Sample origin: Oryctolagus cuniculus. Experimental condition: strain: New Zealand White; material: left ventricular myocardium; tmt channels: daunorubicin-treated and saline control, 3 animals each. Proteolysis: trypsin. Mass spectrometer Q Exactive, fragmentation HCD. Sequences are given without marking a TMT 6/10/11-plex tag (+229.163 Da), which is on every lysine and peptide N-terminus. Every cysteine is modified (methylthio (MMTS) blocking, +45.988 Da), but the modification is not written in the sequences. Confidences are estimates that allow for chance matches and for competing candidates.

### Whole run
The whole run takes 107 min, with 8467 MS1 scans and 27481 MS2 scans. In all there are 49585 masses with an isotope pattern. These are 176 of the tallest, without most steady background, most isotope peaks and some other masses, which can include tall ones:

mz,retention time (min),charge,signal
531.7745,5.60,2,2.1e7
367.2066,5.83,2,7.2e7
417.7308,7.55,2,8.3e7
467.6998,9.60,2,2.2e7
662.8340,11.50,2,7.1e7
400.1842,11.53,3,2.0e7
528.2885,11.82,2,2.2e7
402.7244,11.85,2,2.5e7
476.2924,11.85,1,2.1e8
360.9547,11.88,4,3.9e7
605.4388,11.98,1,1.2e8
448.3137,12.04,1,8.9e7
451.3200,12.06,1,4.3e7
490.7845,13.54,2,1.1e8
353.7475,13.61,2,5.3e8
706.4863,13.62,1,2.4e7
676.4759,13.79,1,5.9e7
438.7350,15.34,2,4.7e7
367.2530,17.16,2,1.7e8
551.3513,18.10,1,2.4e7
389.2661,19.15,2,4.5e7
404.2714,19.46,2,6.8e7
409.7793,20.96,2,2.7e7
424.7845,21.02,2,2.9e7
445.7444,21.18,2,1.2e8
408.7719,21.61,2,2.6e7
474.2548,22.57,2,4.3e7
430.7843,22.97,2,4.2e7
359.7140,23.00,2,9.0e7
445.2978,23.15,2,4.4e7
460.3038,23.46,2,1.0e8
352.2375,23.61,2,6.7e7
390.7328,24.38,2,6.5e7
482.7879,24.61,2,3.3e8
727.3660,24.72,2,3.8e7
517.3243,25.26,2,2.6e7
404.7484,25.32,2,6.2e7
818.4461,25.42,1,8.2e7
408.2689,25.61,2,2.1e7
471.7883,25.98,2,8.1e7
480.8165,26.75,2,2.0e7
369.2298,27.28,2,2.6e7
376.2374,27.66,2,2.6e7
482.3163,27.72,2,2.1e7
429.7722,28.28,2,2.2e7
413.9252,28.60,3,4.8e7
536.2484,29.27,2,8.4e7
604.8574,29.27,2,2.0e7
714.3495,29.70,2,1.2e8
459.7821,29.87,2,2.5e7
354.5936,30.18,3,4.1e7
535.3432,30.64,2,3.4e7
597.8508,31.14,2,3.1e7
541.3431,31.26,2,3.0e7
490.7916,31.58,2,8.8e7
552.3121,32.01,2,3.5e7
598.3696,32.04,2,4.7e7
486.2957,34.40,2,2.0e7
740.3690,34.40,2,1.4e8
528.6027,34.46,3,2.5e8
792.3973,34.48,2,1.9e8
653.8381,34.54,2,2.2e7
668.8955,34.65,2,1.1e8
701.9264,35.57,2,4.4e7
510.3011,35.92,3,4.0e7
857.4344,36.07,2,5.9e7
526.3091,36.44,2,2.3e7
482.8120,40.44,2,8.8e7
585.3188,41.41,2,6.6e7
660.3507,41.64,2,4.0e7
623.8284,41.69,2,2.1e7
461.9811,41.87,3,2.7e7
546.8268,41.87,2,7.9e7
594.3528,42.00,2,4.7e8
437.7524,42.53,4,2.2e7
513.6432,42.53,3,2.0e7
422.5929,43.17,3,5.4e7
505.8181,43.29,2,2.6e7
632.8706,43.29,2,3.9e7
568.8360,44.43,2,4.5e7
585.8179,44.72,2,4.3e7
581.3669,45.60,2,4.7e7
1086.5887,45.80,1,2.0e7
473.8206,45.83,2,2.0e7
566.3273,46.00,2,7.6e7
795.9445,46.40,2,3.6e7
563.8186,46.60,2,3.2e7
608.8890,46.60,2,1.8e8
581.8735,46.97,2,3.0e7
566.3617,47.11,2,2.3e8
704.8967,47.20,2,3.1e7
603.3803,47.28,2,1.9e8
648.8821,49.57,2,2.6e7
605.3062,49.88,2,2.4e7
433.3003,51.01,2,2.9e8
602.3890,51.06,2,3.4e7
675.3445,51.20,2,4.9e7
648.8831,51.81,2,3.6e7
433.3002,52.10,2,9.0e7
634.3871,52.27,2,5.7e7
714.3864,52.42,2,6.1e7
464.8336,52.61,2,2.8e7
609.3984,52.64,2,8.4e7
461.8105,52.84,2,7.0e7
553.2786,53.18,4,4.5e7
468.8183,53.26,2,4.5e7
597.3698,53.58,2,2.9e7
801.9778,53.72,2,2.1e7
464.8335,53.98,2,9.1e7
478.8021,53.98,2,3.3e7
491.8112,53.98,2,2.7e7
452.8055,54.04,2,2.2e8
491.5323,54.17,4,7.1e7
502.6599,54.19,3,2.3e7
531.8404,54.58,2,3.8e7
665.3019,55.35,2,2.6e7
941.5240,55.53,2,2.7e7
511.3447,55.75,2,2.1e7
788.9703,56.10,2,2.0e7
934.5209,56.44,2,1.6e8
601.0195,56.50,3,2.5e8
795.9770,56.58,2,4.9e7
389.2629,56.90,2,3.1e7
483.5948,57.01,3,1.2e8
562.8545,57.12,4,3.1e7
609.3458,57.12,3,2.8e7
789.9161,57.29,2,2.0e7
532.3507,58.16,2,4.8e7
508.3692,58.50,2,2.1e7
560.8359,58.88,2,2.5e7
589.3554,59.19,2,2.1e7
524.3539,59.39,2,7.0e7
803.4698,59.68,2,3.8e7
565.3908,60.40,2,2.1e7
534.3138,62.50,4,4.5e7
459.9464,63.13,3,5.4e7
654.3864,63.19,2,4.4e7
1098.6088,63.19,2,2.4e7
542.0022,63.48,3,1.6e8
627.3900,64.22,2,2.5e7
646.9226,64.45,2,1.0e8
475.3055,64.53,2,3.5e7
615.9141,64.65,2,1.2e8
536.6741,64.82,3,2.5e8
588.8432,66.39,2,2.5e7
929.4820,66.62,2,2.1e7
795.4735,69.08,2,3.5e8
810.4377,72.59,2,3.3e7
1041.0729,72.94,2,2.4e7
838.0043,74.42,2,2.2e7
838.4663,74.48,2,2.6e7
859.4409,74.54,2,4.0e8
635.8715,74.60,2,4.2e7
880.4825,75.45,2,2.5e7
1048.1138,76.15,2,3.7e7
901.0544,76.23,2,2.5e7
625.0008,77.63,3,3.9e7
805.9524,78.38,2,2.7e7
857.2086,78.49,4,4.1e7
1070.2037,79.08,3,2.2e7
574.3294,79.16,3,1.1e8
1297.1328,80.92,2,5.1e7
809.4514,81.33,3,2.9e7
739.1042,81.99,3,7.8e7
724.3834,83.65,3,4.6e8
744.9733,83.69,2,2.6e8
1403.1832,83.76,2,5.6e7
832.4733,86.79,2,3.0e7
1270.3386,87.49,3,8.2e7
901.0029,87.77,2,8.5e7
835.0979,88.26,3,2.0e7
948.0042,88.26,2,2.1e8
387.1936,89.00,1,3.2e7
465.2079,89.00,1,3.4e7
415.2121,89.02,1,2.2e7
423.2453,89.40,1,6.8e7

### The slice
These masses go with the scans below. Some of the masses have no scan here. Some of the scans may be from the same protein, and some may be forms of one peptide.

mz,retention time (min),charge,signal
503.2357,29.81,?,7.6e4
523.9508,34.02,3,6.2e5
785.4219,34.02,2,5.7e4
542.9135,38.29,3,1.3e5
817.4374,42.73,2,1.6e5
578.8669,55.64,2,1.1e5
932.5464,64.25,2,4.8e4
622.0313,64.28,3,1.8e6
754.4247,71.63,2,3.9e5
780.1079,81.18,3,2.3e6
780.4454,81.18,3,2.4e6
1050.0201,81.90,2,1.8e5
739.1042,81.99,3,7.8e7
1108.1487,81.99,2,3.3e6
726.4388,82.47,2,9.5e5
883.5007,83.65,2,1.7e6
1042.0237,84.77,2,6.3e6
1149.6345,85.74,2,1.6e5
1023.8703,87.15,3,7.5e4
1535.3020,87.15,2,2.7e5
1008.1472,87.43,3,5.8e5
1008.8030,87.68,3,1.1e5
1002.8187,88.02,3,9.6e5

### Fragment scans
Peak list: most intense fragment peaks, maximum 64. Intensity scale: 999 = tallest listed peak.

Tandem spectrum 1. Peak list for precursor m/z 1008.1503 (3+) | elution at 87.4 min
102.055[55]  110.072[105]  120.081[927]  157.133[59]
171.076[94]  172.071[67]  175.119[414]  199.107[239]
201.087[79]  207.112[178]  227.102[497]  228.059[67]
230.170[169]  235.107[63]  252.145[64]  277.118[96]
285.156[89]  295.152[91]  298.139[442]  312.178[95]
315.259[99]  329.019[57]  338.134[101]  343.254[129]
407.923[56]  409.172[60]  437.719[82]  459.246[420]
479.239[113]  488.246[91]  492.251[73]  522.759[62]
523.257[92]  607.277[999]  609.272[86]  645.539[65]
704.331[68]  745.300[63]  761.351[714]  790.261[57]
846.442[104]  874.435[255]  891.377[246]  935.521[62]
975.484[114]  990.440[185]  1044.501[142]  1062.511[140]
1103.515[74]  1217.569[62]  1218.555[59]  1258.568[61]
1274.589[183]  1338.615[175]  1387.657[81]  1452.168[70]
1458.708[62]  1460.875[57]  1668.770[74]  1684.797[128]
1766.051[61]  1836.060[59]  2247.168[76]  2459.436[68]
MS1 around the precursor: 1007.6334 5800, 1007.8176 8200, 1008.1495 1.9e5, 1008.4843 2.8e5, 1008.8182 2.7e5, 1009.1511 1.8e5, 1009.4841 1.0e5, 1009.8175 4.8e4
What each peak is:
mz,ion
102.055,imm E
110.072,imm H
120.081,imm F
172.071,internal-GN
175.119,y1
201.087,internal-EA
230.170,whole tag
277.118,internal-FE
285.156,internal-LGN
295.152,y2-NH3
312.178,y2
315.259,a1
343.254,b1
459.246,y3
492.251,b2
607.277,b3
704.331,b4
745.300,y6-NH3
761.351,b5
846.442,a6
874.435,b6
891.377,y7
975.484,b7
990.440,y8
1217.569,y10
1274.589,y11
1458.708,y13
Peptide candidates:
  ICDPGLTAFEP[Oxidation]EALGNLVEGMDFHR (high, 95%)
Protein: Calcium/calmodulin-dependent protein kinase type II subunit delta (CAMK2D, O77708)

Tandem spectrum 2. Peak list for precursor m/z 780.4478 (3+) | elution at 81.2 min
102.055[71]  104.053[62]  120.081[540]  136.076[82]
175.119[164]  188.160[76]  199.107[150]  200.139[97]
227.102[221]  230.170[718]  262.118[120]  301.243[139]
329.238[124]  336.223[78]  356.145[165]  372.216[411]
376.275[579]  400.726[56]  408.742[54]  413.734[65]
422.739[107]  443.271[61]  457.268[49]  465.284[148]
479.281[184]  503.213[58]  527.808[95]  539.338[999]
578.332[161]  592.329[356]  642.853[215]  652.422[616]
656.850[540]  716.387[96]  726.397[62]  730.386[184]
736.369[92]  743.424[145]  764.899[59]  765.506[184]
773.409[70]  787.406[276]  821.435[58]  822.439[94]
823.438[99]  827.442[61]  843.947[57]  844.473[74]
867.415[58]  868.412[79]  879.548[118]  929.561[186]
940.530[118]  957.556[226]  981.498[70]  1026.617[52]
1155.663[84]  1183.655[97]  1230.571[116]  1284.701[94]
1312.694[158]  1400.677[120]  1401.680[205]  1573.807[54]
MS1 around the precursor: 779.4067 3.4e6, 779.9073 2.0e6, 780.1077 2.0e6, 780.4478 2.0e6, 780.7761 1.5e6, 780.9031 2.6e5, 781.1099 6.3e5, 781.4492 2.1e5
What each peak is:
mz,ion
102.055,imm E
120.081,imm F
136.076,imm Y
199.107,internal-PE-CO
227.102,internal-PE
230.170,whole tag
262.118,internal-FN
356.145,internal-PEE
372.216,b4²⁺
376.275,y1
413.734,b5-H2O²⁺
422.739,b5²⁺
479.281,b6²⁺
503.213,internal-PEEF
527.808,b7²⁺
539.338,y2
578.332,y7²⁺
592.329,b8²⁺
642.853,y8²⁺
652.422,y3
656.850,b9²⁺
726.397,b4-NH3
730.386,b10²⁺
743.424,b4
765.506,y4
787.406,b11²⁺
827.442,b5-NH3
843.947,b12²⁺
844.473,b5
879.548,y5
929.561,a6
940.530,b6-NH3
957.556,b6
1026.617,y6
1155.663,y7
1183.655,b8
1284.701,y8
1312.694,b9
1573.807,b11
Peptide candidates:
  LREDTLPEEFNLLYK with an M+1 precursor (high, 90%)
Protein: Popeye domain cAMP effector 2 (POPDC2, G1SXD2)

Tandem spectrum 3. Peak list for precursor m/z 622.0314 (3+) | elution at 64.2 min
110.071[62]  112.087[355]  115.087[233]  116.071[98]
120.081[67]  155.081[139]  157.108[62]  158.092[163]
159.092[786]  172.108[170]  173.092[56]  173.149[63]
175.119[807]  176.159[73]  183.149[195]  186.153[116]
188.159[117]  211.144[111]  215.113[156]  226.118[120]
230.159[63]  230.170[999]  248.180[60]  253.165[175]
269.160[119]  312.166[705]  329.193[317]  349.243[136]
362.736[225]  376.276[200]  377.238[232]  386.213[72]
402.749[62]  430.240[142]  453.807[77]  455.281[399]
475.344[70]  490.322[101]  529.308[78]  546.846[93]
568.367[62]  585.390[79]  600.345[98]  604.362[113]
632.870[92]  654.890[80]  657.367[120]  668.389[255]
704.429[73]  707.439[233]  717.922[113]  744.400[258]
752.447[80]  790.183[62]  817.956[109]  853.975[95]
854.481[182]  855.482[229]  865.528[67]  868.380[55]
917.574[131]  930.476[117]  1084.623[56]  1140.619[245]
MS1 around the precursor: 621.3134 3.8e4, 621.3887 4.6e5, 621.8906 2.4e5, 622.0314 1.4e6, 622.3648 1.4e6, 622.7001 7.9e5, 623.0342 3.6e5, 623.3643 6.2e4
What each peak is:
mz,ion
112.087,imm R-NH3
155.081,internal-PG
157.108,y1-H2O
158.092,y1-NH3
159.092,imm W
175.119,y1
183.149,internal-PL-CO
211.144,internal-PL
215.113,y2-NH3
230.170,whole tag
312.166,y3-NH3
329.193,y3
362.736,b4²⁺
402.749,b5-NH3²⁺
430.240,y4
455.281,b2
529.308,y5
568.367,b3
600.345,y6
604.362,b8²⁺
632.870,b9²⁺
657.367,y7
668.389,b10²⁺
707.439,b4-NH3
717.922,b11²⁺
744.400,y8
917.574,b6-NH3
930.476,y9
1140.619,y11
Peptide candidates:
  PQLRPLWSGAVTPGR (very high, 99%)
Protein: Alpha-1-B glycoprotein (A1BG, G1SYM4)

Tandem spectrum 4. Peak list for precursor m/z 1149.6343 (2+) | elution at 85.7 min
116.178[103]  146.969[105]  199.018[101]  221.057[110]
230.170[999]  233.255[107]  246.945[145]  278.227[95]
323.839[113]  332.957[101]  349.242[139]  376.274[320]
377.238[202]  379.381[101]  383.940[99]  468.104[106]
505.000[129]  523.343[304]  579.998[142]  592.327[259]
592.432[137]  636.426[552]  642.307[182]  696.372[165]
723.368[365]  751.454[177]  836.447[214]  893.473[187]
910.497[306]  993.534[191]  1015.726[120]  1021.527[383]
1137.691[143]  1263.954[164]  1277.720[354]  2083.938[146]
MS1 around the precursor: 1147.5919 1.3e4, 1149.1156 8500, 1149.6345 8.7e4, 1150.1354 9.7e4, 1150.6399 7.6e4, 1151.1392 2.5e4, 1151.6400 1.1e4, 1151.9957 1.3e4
What each peak is:
mz,ion
230.170,whole tag
349.242,a1
376.274,y1
377.238,b1
523.343,y2
592.327,b3
636.426,y3
723.368,b4
751.454,y4
836.447,b5
893.473,b6
993.534,a7
1021.527,b7
1277.720,y10
Peptide candidates:
  FTNMLGQPGSTALDLFK (very high, 99%)
Protein: Pre-mRNA processing factor 40 homolog A (A0A5F9DD60)

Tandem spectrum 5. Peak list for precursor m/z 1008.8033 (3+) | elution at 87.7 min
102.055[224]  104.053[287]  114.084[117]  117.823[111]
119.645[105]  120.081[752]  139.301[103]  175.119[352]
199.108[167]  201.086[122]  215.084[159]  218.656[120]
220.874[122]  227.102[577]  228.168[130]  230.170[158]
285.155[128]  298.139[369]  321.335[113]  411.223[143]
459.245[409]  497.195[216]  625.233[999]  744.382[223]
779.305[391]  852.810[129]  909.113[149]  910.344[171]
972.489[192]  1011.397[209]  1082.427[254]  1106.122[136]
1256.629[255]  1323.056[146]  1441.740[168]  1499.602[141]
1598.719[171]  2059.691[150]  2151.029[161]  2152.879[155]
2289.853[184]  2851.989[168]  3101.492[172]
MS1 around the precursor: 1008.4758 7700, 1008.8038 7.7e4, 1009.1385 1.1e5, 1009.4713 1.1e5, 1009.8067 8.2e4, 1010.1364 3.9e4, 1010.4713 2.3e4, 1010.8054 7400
What each peak is:
mz,ion
102.055,imm E
104.053,imm M
120.081,imm F
175.119,y1
199.108,internal-EP-CO
201.086,internal-EA
227.102,internal-EP
230.170,whole tag
285.155,internal-LGN
298.139,internal-PEA
411.223,internal-PEAL
459.245,y3
625.233,b3
744.382,y6
779.305,b5
910.344,b6
972.489,y8
1011.397,b7
1082.427,b8
1256.629,y11
Peptide candidates:
  MCDPGMTAFEPEALGNLVEGLDFHR (high, 90%)
Protein: a variant or close relative of Calcium/calmodulin-dependent protein kinase type II subunit delta (CAMK2D, O77708)

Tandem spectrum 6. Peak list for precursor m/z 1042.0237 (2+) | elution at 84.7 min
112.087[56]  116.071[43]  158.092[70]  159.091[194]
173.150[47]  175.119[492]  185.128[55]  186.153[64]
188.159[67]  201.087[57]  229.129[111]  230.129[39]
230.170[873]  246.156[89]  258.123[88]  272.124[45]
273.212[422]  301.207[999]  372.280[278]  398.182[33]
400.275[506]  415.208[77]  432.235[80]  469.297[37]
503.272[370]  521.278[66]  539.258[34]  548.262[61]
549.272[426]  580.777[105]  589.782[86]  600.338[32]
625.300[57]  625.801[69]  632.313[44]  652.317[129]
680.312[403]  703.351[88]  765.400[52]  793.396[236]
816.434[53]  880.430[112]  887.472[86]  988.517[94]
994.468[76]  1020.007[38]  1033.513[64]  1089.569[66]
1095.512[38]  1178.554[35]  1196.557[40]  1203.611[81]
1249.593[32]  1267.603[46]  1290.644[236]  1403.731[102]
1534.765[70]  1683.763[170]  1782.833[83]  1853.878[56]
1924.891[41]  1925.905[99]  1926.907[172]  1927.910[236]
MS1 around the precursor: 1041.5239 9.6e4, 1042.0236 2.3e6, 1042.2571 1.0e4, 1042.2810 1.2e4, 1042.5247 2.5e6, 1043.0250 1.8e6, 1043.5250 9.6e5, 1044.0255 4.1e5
What each peak is:
mz,ion
112.087,imm R-NH3
158.092,y1-NH3
159.091,imm W
175.119,y1
185.128,internal-AI
201.087,internal-AE
229.129,y2-NH3
230.129,internal-AW-CO
230.170,whole tag
246.156,y2
258.123,internal-AW
272.124,internal-AEA
273.212,a1
301.207,b1
372.280,a2
400.275,b2
415.208,y3-NH3
432.235,y3
503.272,y4
521.278,a3
549.272,b3
632.313,y5
652.317,a4
680.312,b4
703.351,y6
765.400,a5
793.396,b5
816.434,y7
880.430,b6
887.472,y8
988.517,y9
994.468,b7
1033.513,precursor-NH3²⁺
1089.569,y10
1095.512,b8
1178.554,b9-H2O
1196.557,b9
1203.611,y11
1249.593,b10-H2O
1267.603,b10
1290.644,y12
1403.731,y13
1534.765,y14
1683.763,y15
1782.833,y16
Peptide candidates:
  AVCMLSNTTAIAEAWAR (very high, 99%)
Protein: Tubulin alpha chain (TUBA1B, A0A5F9CBL0)

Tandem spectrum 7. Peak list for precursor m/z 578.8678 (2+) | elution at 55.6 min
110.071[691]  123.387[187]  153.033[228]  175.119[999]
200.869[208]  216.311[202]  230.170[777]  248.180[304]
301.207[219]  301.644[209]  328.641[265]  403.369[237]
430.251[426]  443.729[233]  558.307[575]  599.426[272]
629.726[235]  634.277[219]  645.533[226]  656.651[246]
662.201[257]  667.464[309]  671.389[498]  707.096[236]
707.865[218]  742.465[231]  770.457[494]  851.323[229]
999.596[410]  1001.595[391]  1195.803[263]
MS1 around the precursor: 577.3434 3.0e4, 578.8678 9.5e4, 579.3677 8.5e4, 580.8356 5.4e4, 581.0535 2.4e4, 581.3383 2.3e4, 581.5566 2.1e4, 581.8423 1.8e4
What each peak is:
mz,ion
175.119,y1
230.170,whole tag
301.207,b1
430.251,b2
558.307,b3
599.426,y5
671.389,b4
742.465,a5
770.457,b5
Peptide candidates:
  AEQLVLVR (high, 90%)
Protein: Nectin cell adhesion molecule 2 (NECTIN2, G1TEJ1)

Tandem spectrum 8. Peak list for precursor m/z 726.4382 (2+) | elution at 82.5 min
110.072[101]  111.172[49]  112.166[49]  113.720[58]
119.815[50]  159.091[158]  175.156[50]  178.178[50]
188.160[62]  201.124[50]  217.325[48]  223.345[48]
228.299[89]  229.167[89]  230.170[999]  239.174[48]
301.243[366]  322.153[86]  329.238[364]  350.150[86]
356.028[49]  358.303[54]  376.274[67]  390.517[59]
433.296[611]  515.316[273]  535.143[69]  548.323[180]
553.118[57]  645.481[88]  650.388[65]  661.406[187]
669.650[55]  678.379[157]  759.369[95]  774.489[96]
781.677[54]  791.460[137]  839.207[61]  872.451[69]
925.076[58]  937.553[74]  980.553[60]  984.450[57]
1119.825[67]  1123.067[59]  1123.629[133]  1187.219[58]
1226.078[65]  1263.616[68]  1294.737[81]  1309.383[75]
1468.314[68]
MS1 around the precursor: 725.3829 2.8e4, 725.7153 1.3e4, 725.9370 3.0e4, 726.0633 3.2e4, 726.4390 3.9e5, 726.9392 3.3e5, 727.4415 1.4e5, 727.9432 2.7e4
What each peak is:
mz,ion
159.091,imm W
230.170,whole tag
301.243,a1
322.153,internal-WY-CO
329.238,b1
350.150,internal-WY
376.274,y1
433.296,y2
515.316,b2
548.323,y3
650.388,a3
661.406,y4
678.379,b3
774.489,y5
791.460,b4
937.553,y6
1123.629,y7
Peptide candidates:
  VWYLLDGK (very high, 99%)
Protein: Large ribosomal subunit protein uL13m (MRPL13, A0A5F9C1G1)

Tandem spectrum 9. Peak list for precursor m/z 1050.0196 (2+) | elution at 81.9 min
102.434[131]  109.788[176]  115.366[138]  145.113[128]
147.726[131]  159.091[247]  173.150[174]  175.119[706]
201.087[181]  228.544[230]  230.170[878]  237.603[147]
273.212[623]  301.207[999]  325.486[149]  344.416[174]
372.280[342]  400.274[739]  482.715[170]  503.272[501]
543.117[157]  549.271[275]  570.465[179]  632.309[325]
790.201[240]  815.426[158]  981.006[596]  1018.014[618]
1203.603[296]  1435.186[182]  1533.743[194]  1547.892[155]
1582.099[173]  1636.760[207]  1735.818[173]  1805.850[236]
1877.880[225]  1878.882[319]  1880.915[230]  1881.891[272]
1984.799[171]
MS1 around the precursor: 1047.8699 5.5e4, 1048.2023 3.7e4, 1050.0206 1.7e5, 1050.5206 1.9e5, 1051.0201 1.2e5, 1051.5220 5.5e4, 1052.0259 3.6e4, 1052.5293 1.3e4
Relative to scan 6, this peptide measures about 15.99 Da heavier. The peaks in common include that scan's b1, b2, b3, y1, y4, y5 and y11.
What each peak is:
mz,ion
159.091,imm W
175.119,y1
201.087,internal-AE
230.170,whole tag
273.212,a1
301.207,b1
372.280,a2
400.274,b2
503.272,y4
549.271,b3
632.309,y5
1018.014,precursor-CH4SO²⁺
1203.603,y11
1533.743,y14-NH3
Peptide candidates:
  AVCM[Oxidation]LSNTTAIAEAWAR (high, 90%)
Protein: Tubulin alpha chain (TUBA1B, A0A5F9CBL0)

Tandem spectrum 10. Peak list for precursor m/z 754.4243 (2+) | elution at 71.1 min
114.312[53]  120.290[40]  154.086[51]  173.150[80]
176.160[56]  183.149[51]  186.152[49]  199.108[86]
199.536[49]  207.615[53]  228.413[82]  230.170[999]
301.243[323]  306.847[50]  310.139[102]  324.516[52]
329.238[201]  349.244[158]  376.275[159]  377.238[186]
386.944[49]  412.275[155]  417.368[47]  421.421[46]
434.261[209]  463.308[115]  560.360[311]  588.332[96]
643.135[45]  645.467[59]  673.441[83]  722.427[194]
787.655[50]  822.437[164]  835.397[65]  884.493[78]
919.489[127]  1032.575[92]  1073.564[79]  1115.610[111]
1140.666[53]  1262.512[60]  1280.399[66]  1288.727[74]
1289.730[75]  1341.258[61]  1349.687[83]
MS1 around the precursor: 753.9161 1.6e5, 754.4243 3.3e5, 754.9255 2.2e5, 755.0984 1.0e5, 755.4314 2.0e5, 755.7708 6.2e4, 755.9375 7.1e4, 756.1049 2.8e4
What each peak is:
mz,ion
230.170,whole tag
301.243,a1
329.238,b1
376.275,y1
412.275,b2-CH4SO
463.308,y2
560.360,y3
673.441,y4
722.427,precursor-CH4SO²⁺
822.437,y5
835.397,b5
884.493,b6-CH4SO
1032.575,y7
1115.610,y8-CH4SO
Peptide candidates:
  VM[Oxidation]PICLPSK (very high, 99%)
Protein: Haptoglobin (HP, P19007)

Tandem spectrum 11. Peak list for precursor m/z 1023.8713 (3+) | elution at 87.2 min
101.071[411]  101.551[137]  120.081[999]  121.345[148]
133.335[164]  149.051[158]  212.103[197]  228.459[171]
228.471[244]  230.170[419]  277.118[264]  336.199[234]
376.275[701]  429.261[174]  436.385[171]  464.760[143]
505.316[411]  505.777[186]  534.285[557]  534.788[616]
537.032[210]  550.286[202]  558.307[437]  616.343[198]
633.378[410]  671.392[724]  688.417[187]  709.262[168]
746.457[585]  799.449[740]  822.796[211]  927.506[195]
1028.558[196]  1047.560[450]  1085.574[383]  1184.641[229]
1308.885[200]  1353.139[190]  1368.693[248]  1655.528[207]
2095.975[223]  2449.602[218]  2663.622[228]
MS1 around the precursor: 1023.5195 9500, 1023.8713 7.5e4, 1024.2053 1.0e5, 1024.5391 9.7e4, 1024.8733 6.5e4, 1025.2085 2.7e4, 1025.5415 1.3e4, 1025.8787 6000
What each peak is:
mz,ion
101.071,imm Q
120.081,imm F
230.170,whole tag
277.118,internal-FE
376.275,y1
429.261,b2
505.316,y2
558.307,b3
616.343,y3-NH3
633.378,y3
671.392,b4
746.457,y4
799.449,b5
927.506,b6
1028.558,b7
1047.560,y6
1085.574,b8
1184.641,b9
1368.693,y9
Peptide candidates:
  AQELQQTGVLGAFESSFWDLQEK (very high, 99%)
Protein: Laminin subunit beta 2 (LAMB2, G1SN83)

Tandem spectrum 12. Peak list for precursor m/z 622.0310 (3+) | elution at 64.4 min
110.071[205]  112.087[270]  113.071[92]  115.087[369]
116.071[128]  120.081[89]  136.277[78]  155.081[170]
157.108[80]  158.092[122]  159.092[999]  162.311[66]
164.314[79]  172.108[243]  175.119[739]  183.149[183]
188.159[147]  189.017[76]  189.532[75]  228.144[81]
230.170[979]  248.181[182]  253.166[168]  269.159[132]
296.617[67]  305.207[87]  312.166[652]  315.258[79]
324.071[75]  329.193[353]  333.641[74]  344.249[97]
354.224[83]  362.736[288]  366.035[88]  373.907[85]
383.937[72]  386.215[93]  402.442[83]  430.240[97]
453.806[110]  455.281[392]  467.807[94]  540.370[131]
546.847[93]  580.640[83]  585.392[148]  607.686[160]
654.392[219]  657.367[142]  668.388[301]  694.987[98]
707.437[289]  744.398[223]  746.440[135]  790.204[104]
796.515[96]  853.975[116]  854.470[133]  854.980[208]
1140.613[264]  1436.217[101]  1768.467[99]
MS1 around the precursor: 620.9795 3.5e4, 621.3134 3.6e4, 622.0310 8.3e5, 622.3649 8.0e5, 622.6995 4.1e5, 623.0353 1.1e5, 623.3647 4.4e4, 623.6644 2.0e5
Same precursor as scan 3 and at about the same time. Recurring here: scan 3's b4²⁺, b10²⁺, y1, y3, y4, y7, y8 and y11.
What each peak is:
mz,ion
112.087,imm R-NH3
155.081,internal-PG
157.108,y1-H2O
158.092,y1-NH3
159.092,imm W
175.119,y1
230.170,whole tag
312.166,y3-NH3
329.193,y3
354.224,b4-NH3²⁺
362.736,b4²⁺
430.240,y4
455.281,b2
467.807,b6²⁺
540.370,a3
657.367,y7
668.388,b10²⁺
707.437,b4-NH3
744.398,y8
1140.613,y11
Peptide candidates:
  PQLRPLWSGAVTPGR (very high, 99%)
Protein: Alpha-1-B glycoprotein (A1BG, G1SYM4)

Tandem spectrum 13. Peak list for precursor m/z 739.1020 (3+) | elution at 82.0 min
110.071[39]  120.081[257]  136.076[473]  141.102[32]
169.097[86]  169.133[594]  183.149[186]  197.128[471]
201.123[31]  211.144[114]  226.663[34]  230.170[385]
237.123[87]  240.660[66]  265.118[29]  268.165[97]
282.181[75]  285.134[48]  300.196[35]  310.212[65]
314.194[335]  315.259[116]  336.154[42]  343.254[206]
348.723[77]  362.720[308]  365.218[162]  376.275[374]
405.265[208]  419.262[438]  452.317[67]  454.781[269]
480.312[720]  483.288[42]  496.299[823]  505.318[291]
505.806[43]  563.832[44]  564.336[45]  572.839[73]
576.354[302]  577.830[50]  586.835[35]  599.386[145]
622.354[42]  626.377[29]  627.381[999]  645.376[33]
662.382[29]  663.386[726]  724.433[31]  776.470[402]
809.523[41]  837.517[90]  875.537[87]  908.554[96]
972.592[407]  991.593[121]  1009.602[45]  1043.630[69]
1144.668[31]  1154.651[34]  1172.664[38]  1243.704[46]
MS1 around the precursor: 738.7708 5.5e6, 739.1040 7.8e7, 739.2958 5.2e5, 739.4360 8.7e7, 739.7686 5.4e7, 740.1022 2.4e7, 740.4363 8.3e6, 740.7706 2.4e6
What each peak is:
mz,ion
110.071,imm H
120.081,imm F
136.076,imm Y
141.102,internal-AP-CO
169.097,internal-AP
169.133,internal-PV-CO
183.149,internal-PL-CO
197.128,internal-PV
201.123,internal-IS
211.144,internal-PL
230.170,whole tag
237.123,internal-TY-CO
240.660,b2²⁺
265.118,internal-TY
268.165,internal-APV
282.181,internal-PLA
285.134,internal-HF
310.212,internal-PVI
314.194,b3²⁺
315.259,a1
336.154,internal-ATY
343.254,b1
362.720,b4²⁺
376.275,y1
419.262,b5²⁺
452.317,a2
454.781,b6²⁺
480.312,b2
496.299,b7-H2O²⁺
505.318,y2
576.354,y3
577.830,b8-H2O²⁺
586.835,b8²⁺
599.386,a3
622.354,b9²⁺
627.381,b3
645.376,y4-H2O
663.386,y4
724.433,b4
776.470,y5
809.523,a5
837.517,b5
875.537,y6
908.554,b6
972.592,y7
991.593,b7-H2O
1009.602,b7
1043.630,y8
1144.668,a8
1154.651,b8-H2O
1172.664,b8
1243.704,b9
Peptide candidates:
  IHFPLATYAPVISAEK (very high, 99%)
Protein: Tubulin alpha chain (TUBA1B, A0A5F9CBL0)

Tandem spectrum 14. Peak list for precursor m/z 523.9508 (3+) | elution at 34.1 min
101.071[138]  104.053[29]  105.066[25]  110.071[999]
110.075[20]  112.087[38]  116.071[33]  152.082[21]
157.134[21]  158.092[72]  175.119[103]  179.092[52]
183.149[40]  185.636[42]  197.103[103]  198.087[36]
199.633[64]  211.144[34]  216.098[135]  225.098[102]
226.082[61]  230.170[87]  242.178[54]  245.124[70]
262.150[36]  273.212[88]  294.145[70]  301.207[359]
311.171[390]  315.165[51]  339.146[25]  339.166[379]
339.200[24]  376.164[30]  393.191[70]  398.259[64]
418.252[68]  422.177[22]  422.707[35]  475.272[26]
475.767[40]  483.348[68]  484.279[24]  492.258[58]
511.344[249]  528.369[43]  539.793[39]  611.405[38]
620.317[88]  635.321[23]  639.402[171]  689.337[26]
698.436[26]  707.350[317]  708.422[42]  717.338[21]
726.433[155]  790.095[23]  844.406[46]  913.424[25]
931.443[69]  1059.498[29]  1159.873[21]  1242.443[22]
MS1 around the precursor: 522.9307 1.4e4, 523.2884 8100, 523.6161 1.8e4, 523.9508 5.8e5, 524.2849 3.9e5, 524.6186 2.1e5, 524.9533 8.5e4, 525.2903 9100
What each peak is:
mz,ion
101.071,imm Q
104.053,imm M
110.071,imm H
112.087,imm R-NH3
158.092,y1-NH3
175.119,y1
183.149,internal-PL-CO
197.103,internal-SH-CO
198.087,internal-QS-H2O
211.144,internal-PL
216.098,internal-QS
225.098,internal-SH
230.170,whole tag
245.124,y2-NH3
262.150,y2
273.212,a1
301.207,b1
315.165,internal-SQV
339.200,internal-PLQ
376.164,y3-NH3
393.191,y3
398.259,b2
422.707,y7²⁺
475.767,b7²⁺
483.348,a3
492.258,y4
511.344,b3
539.793,b8²⁺
611.405,a4
620.317,y5
635.321,y11²⁺
639.402,b4
689.337,y6-H2O
698.436,a5
707.350,y6
708.422,b5-H2O
726.433,b5
844.406,y7
913.424,y8-H2O
931.443,y8
1059.498,y9
Peptide candidates:
  APLQSHSQVMSR (very high, 99%)
Protein: Popeye domain cAMP effector 2 (POPDC2, G1SXD2)

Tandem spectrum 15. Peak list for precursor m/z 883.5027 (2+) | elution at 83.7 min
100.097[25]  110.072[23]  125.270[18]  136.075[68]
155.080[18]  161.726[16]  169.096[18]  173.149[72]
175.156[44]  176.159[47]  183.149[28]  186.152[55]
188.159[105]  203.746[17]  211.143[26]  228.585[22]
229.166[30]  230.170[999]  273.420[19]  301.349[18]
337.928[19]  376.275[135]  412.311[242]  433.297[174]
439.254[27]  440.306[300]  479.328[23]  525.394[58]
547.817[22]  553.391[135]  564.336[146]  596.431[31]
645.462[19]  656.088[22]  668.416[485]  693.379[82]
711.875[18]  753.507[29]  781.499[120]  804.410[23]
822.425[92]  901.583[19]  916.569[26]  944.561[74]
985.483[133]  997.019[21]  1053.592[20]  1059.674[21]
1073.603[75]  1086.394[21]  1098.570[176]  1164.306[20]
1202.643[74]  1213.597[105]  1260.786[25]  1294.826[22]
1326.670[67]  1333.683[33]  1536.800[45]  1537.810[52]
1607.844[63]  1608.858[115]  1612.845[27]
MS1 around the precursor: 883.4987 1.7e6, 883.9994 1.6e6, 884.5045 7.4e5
What each peak is:
mz,ion
136.075,imm Y
230.170,whole tag
376.275,y1
412.311,a2
433.297,y2
440.306,b2
525.394,a3
553.391,b3
564.336,y3
668.416,b4
693.379,y4
711.875,y10-NH3²⁺
753.507,a5
781.499,b5
804.410,y5-H2O
822.425,y5
916.569,a6
944.561,b6
985.483,y6
1073.603,b7
1098.570,y7
1202.643,b8
1213.597,y8
1326.670,y9
1333.683,b9
Peptide candidates:
  PIIDLYEEMGK (high, 90%)
Protein: UMP-CMP kinase (CMPK1, G1T398)

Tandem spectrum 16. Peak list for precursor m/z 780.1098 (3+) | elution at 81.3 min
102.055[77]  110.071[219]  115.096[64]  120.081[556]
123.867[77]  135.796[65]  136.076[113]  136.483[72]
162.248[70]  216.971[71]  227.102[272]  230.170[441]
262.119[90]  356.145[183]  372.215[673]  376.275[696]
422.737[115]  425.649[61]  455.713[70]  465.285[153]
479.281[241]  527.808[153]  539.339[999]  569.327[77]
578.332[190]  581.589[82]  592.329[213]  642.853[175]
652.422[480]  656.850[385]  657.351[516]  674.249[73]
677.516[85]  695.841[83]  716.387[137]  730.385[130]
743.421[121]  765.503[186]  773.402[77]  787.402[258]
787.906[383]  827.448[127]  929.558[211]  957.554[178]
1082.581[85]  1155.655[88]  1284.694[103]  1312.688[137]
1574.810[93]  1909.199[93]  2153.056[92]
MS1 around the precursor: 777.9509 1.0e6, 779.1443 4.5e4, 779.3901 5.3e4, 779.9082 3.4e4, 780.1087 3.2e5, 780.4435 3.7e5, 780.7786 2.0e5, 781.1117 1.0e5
What each peak is:
mz,ion
102.055,imm E
120.081,imm F
136.076,imm Y
227.102,internal-PE
230.170,whole tag
262.119,internal-FN
356.145,internal-PEE
372.215,b4²⁺
376.275,y1
422.737,b5²⁺
479.281,b6²⁺
527.808,b7²⁺
539.339,y2
569.327,y7-H2O²⁺
578.332,y7²⁺
592.329,b8²⁺
642.853,y8²⁺
652.422,y3
656.850,b9²⁺
657.351,b9²⁺ M+1
730.385,b10²⁺
743.421,b4
765.503,y4
787.402,b11²⁺
787.906,b11²⁺ M+1
827.448,b5-NH3
929.558,a6
957.554,b6
1155.655,y7
1284.694,y8
1312.688,b9
Peptide candidates:
  LREDTLPEEFNLLYK (very high, 99%)
Protein: Popeye domain cAMP effector 2 (POPDC2, G1SXD2)

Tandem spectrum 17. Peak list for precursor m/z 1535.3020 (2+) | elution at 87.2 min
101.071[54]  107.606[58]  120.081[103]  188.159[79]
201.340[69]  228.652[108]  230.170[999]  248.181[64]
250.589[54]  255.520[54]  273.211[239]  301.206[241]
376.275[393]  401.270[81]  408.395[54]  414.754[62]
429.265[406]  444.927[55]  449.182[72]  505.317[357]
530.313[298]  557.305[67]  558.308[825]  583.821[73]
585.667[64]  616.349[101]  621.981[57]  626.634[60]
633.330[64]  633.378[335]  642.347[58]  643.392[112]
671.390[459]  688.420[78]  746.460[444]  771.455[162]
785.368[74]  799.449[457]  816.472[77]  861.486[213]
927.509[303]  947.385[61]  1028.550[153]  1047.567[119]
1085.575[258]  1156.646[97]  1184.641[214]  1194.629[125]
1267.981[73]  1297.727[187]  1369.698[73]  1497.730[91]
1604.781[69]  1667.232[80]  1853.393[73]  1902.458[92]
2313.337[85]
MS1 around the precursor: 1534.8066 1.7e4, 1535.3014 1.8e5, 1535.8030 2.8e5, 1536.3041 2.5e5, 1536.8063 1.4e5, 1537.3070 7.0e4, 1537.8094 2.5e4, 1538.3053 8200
The same neutral mass as scan 11, at another charge and at about the same time. Recurring here: scan 11's b7, b8, b9, y1, y2, y3, y4 and y6.
What each peak is:
mz,ion
101.071,imm Q
120.081,imm F
230.170,whole tag
273.211,a1
301.206,b1
376.275,y1
401.270,a2
429.265,b2
449.182,internal-FWD
505.317,y2
530.313,a3
558.308,b3
616.349,y3-NH3
633.378,y3
643.392,a4
671.390,b4
746.460,y4
771.455,a5
799.449,b5
861.486,y5
927.509,b6
1028.550,b7
1047.567,y6
1085.575,b8
1156.646,a9
1184.641,b9
1194.629,y7
1297.727,b10
1497.730,y10
Peptide candidates:
  AQELQQTGVLGAFESSFWDLQEK (very high, 99%)
Protein: Laminin subunit beta 2 (LAMB2, G1SN83)

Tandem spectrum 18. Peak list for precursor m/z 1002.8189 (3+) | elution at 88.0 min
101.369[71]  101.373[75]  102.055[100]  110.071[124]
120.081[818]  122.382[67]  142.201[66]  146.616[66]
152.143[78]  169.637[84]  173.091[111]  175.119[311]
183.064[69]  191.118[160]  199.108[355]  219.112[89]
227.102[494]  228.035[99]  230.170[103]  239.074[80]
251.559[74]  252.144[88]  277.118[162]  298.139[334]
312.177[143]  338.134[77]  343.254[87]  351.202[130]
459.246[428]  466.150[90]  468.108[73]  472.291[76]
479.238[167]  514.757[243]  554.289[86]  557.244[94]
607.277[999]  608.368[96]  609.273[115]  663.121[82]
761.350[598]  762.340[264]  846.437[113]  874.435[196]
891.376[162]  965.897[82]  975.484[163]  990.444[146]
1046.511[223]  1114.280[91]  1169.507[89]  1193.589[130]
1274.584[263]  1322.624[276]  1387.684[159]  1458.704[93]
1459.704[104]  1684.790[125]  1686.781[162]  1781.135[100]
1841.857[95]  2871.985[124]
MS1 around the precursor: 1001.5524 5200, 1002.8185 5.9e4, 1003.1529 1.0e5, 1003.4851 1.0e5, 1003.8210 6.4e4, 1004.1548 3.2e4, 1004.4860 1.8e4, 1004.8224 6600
Relative to scan 1, the neutral mass is about 15.99 Da lighter. Shared peaks include scan 1's b7, y1, y2, y3, y7, y8, y11 and y13.
What each peak is:
mz,ion
102.055,imm E
110.071,imm H
120.081,imm F
173.091,internal-TA
175.119,y1
191.118,internal-AF-CO
199.108,internal-EP-CO
219.112,internal-AF
227.102,internal-EP
230.170,whole tag
277.118,internal-FE
298.139,internal-PEA
312.177,y2
343.254,b1
459.246,y3
557.244,y4-NH3
607.277,b3
761.350,b5
762.340,y6
846.437,a6
874.435,b6
891.376,y7
975.484,b7
990.444,y8
1046.511,b8
1193.589,b9
1274.584,y11
1322.624,b10
1387.684,y12
1458.704,y13
1459.704,y13 M+1
1684.790,y15
Peptide candidates:
  ICDPGLTAFEPEALGNLVEGMDFHR (very high, 99%)
Protein: Calcium/calmodulin-dependent protein kinase type II subunit delta (CAMK2D, O77708)

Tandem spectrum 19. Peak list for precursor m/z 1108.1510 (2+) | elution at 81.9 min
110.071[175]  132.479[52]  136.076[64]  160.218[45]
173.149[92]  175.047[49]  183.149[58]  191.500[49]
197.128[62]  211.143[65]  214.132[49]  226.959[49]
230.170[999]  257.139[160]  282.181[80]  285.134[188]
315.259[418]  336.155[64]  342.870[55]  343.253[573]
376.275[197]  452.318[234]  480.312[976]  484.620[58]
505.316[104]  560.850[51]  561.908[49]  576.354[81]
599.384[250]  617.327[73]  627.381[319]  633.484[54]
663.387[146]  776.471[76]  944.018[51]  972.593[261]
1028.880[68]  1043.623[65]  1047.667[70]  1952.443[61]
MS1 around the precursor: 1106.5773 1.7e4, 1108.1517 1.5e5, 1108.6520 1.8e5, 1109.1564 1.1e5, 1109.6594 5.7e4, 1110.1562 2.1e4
The same neutral mass as scan 13, at another charge and at about the same time. Recurring here: that scan's b3, y1, y2, y3, y4, y5, y7 and y8.
What each peak is:
mz,ion
110.071,imm H
136.076,imm Y
183.149,internal-PL-CO
197.128,internal-PV
211.143,internal-PL
230.170,whole tag
257.139,internal-HF-CO
282.181,internal-PLA
285.134,internal-HF
315.259,a1
336.155,internal-ATY
343.253,b1
376.275,y1
452.318,a2
480.312,b2
505.316,y2
576.354,y3
599.384,a3
617.327,internal-PLATYA
627.381,b3
663.387,y4
776.471,y5
972.593,y7
1043.623,y8
Peptide candidates:
  IHFPLATYAPVISAEK (very high, 99%)
Protein: Tubulin alpha chain (TUBA1B, A0A5F9CBL0)

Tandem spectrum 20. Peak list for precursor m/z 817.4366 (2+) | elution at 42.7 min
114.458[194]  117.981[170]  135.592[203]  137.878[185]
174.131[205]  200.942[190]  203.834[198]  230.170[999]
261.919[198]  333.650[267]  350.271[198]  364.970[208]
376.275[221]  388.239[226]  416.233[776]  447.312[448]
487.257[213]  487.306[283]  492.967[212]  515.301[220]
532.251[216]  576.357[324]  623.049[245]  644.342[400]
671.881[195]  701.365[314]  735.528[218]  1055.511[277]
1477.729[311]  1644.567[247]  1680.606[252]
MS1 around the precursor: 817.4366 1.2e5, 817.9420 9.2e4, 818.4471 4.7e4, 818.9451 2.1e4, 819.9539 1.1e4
What each peak is:
mz,ion
230.170,whole tag
376.275,y1
388.239,a2
416.233,b2
447.312,y2
487.257,y7-NH3²⁺
487.306,a3
515.301,b3
576.357,y3
644.342,b4
701.365,b5
Peptide candidates:
  GEVEGVEEEAK (high, 95%)
Protein: DBIRD complex subunit ZNF326 (ZNF326, G1T301)

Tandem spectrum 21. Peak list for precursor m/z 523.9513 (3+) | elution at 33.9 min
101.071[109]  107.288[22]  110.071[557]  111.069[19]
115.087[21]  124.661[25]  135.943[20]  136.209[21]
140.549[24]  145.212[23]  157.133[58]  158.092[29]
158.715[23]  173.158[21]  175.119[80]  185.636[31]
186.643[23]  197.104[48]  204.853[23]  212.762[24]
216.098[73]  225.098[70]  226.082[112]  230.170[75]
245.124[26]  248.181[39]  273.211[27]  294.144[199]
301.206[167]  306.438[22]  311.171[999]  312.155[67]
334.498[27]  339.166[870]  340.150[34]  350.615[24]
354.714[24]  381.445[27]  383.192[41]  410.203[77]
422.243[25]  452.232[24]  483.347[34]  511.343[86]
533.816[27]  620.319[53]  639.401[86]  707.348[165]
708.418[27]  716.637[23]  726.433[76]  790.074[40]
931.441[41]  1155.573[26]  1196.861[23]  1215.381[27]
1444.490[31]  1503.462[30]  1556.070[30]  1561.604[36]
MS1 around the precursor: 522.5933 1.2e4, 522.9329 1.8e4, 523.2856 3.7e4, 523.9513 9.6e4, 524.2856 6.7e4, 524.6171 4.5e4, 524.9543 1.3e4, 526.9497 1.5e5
Same precursor as scan 14 and at about the same time. Recurring here: scan 14's b1, b3, b4, b5, y1, y5, y6 and y8.
What each peak is:
mz,ion
101.071,imm Q
110.071,imm H
158.092,y1-NH3
175.119,y1
230.170,whole tag
245.124,y2-NH3
273.211,a1
301.206,b1
483.347,a3
511.343,b3
620.319,y5
639.401,b4
707.348,y6
708.418,b5-H2O
726.433,b5
931.441,y8
Peptide candidates:
  APLQSHSQVMSR (very high, 99%)
Protein: Popeye domain cAMP effector 2 (POPDC2, G1SXD2)

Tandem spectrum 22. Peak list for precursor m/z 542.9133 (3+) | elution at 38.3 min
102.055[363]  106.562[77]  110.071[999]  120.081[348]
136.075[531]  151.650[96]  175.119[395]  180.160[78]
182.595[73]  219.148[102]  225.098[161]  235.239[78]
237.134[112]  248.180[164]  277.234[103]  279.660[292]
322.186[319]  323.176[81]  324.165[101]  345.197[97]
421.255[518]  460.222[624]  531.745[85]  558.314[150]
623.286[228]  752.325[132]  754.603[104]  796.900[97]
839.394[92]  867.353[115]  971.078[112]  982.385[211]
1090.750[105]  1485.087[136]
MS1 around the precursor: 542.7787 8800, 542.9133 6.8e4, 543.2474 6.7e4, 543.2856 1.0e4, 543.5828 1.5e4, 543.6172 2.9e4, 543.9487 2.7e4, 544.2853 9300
What each peak is:
mz,ion
102.055,imm E
110.071,imm H
120.081,imm F
136.075,imm Y
175.119,y1
225.098,internal-SH
237.134,internal-HV
279.660,y4²⁺
322.186,y2
323.176,y5²⁺
324.165,internal-SHV
345.197,b1
421.255,y3
460.222,b2
558.314,y4
623.286,b3
752.325,b4
867.353,b5
982.385,b6
Peptide candidates:
  DDYEDDSHVFR (very high, 99%)
Protein: Uncharacterized protein (G1TW81)

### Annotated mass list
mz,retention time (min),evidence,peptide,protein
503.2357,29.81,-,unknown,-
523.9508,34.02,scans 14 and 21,APLQSHSQVMSR,POPDC2
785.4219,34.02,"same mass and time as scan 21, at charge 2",APLQSHSQVMSR,POPDC2
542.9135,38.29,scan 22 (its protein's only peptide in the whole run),DDYEDDSHVFR,Uncharacterized protein (G1TW81) (rests on one peptide)
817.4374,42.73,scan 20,GEVEGVEEEAK,ZNF326
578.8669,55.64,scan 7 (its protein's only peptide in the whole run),AEQLVLVR,NECTIN2 (rests on one peptide)
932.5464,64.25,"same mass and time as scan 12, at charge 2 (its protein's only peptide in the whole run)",PQLRPLWSGAVTPGR,A1BG (rests on one peptide)
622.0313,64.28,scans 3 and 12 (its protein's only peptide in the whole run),PQLRPLWSGAVTPGR,A1BG (rests on one peptide)
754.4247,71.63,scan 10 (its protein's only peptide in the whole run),VM[Oxidation]PICLPSK,HP (rests on one peptide)
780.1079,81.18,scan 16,LREDTLPEEFNLLYK,POPDC2
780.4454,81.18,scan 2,LREDTLPEEFNLLYK with an M+1 precursor,POPDC2
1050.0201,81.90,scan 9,AVCM[Oxidation]LSNTTAIAEAWAR,TUBA1B
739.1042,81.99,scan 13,IHFPLATYAPVISAEK,TUBA1B
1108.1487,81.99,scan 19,IHFPLATYAPVISAEK,TUBA1B
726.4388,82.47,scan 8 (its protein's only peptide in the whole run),VWYLLDGK,MRPL13 (rests on one peptide)
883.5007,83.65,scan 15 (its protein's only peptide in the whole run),PIIDLYEEMGK,CMPK1 (rests on one peptide)
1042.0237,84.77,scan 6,AVCMLSNTTAIAEAWAR,TUBA1B
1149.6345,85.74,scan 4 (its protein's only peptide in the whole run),FTNMLGQPGSTALDLFK,Pre-mRNA processing factor 40 homolog A (A0A5F9DD60) (rests on one peptide)
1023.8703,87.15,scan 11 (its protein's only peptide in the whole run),AQELQQTGVLGAFESSFWDLQEK,LAMB2 (rests on one peptide)
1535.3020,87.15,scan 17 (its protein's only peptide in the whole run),AQELQQTGVLGAFESSFWDLQEK,LAMB2 (rests on one peptide)
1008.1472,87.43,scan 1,ICDPGLTAFEP[Oxidation]EALGNLVEGMDFHR,CAMK2D
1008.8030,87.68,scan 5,MCDPGMTAFEPEALGNLVEGLDFHR,a variant or close relative of CAMK2D
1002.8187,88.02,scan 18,ICDPGLTAFEPEALGNLVEGMDFHR,CAMK2D

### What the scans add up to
- Scans 1, 5 and 18: 2 peptides of Calcium/calmodulin-dependent protein kinase type II subunit delta (CAMK2D, O77708) or of its close relatives.
- Scans 2, 14, 16 and 21: 2 peptides of Popeye domain cAMP effector 2 (POPDC2, G1SXD2). These scans cover residues 100-114 and 340-351 of its 364 residues.
- Scans 6, 9, 13 and 19: 2 peptides of Tubulin alpha chain (TUBA1B, A0A5F9CBL0). These scans cover residues 265-280 and 374-390 of its 451 residues.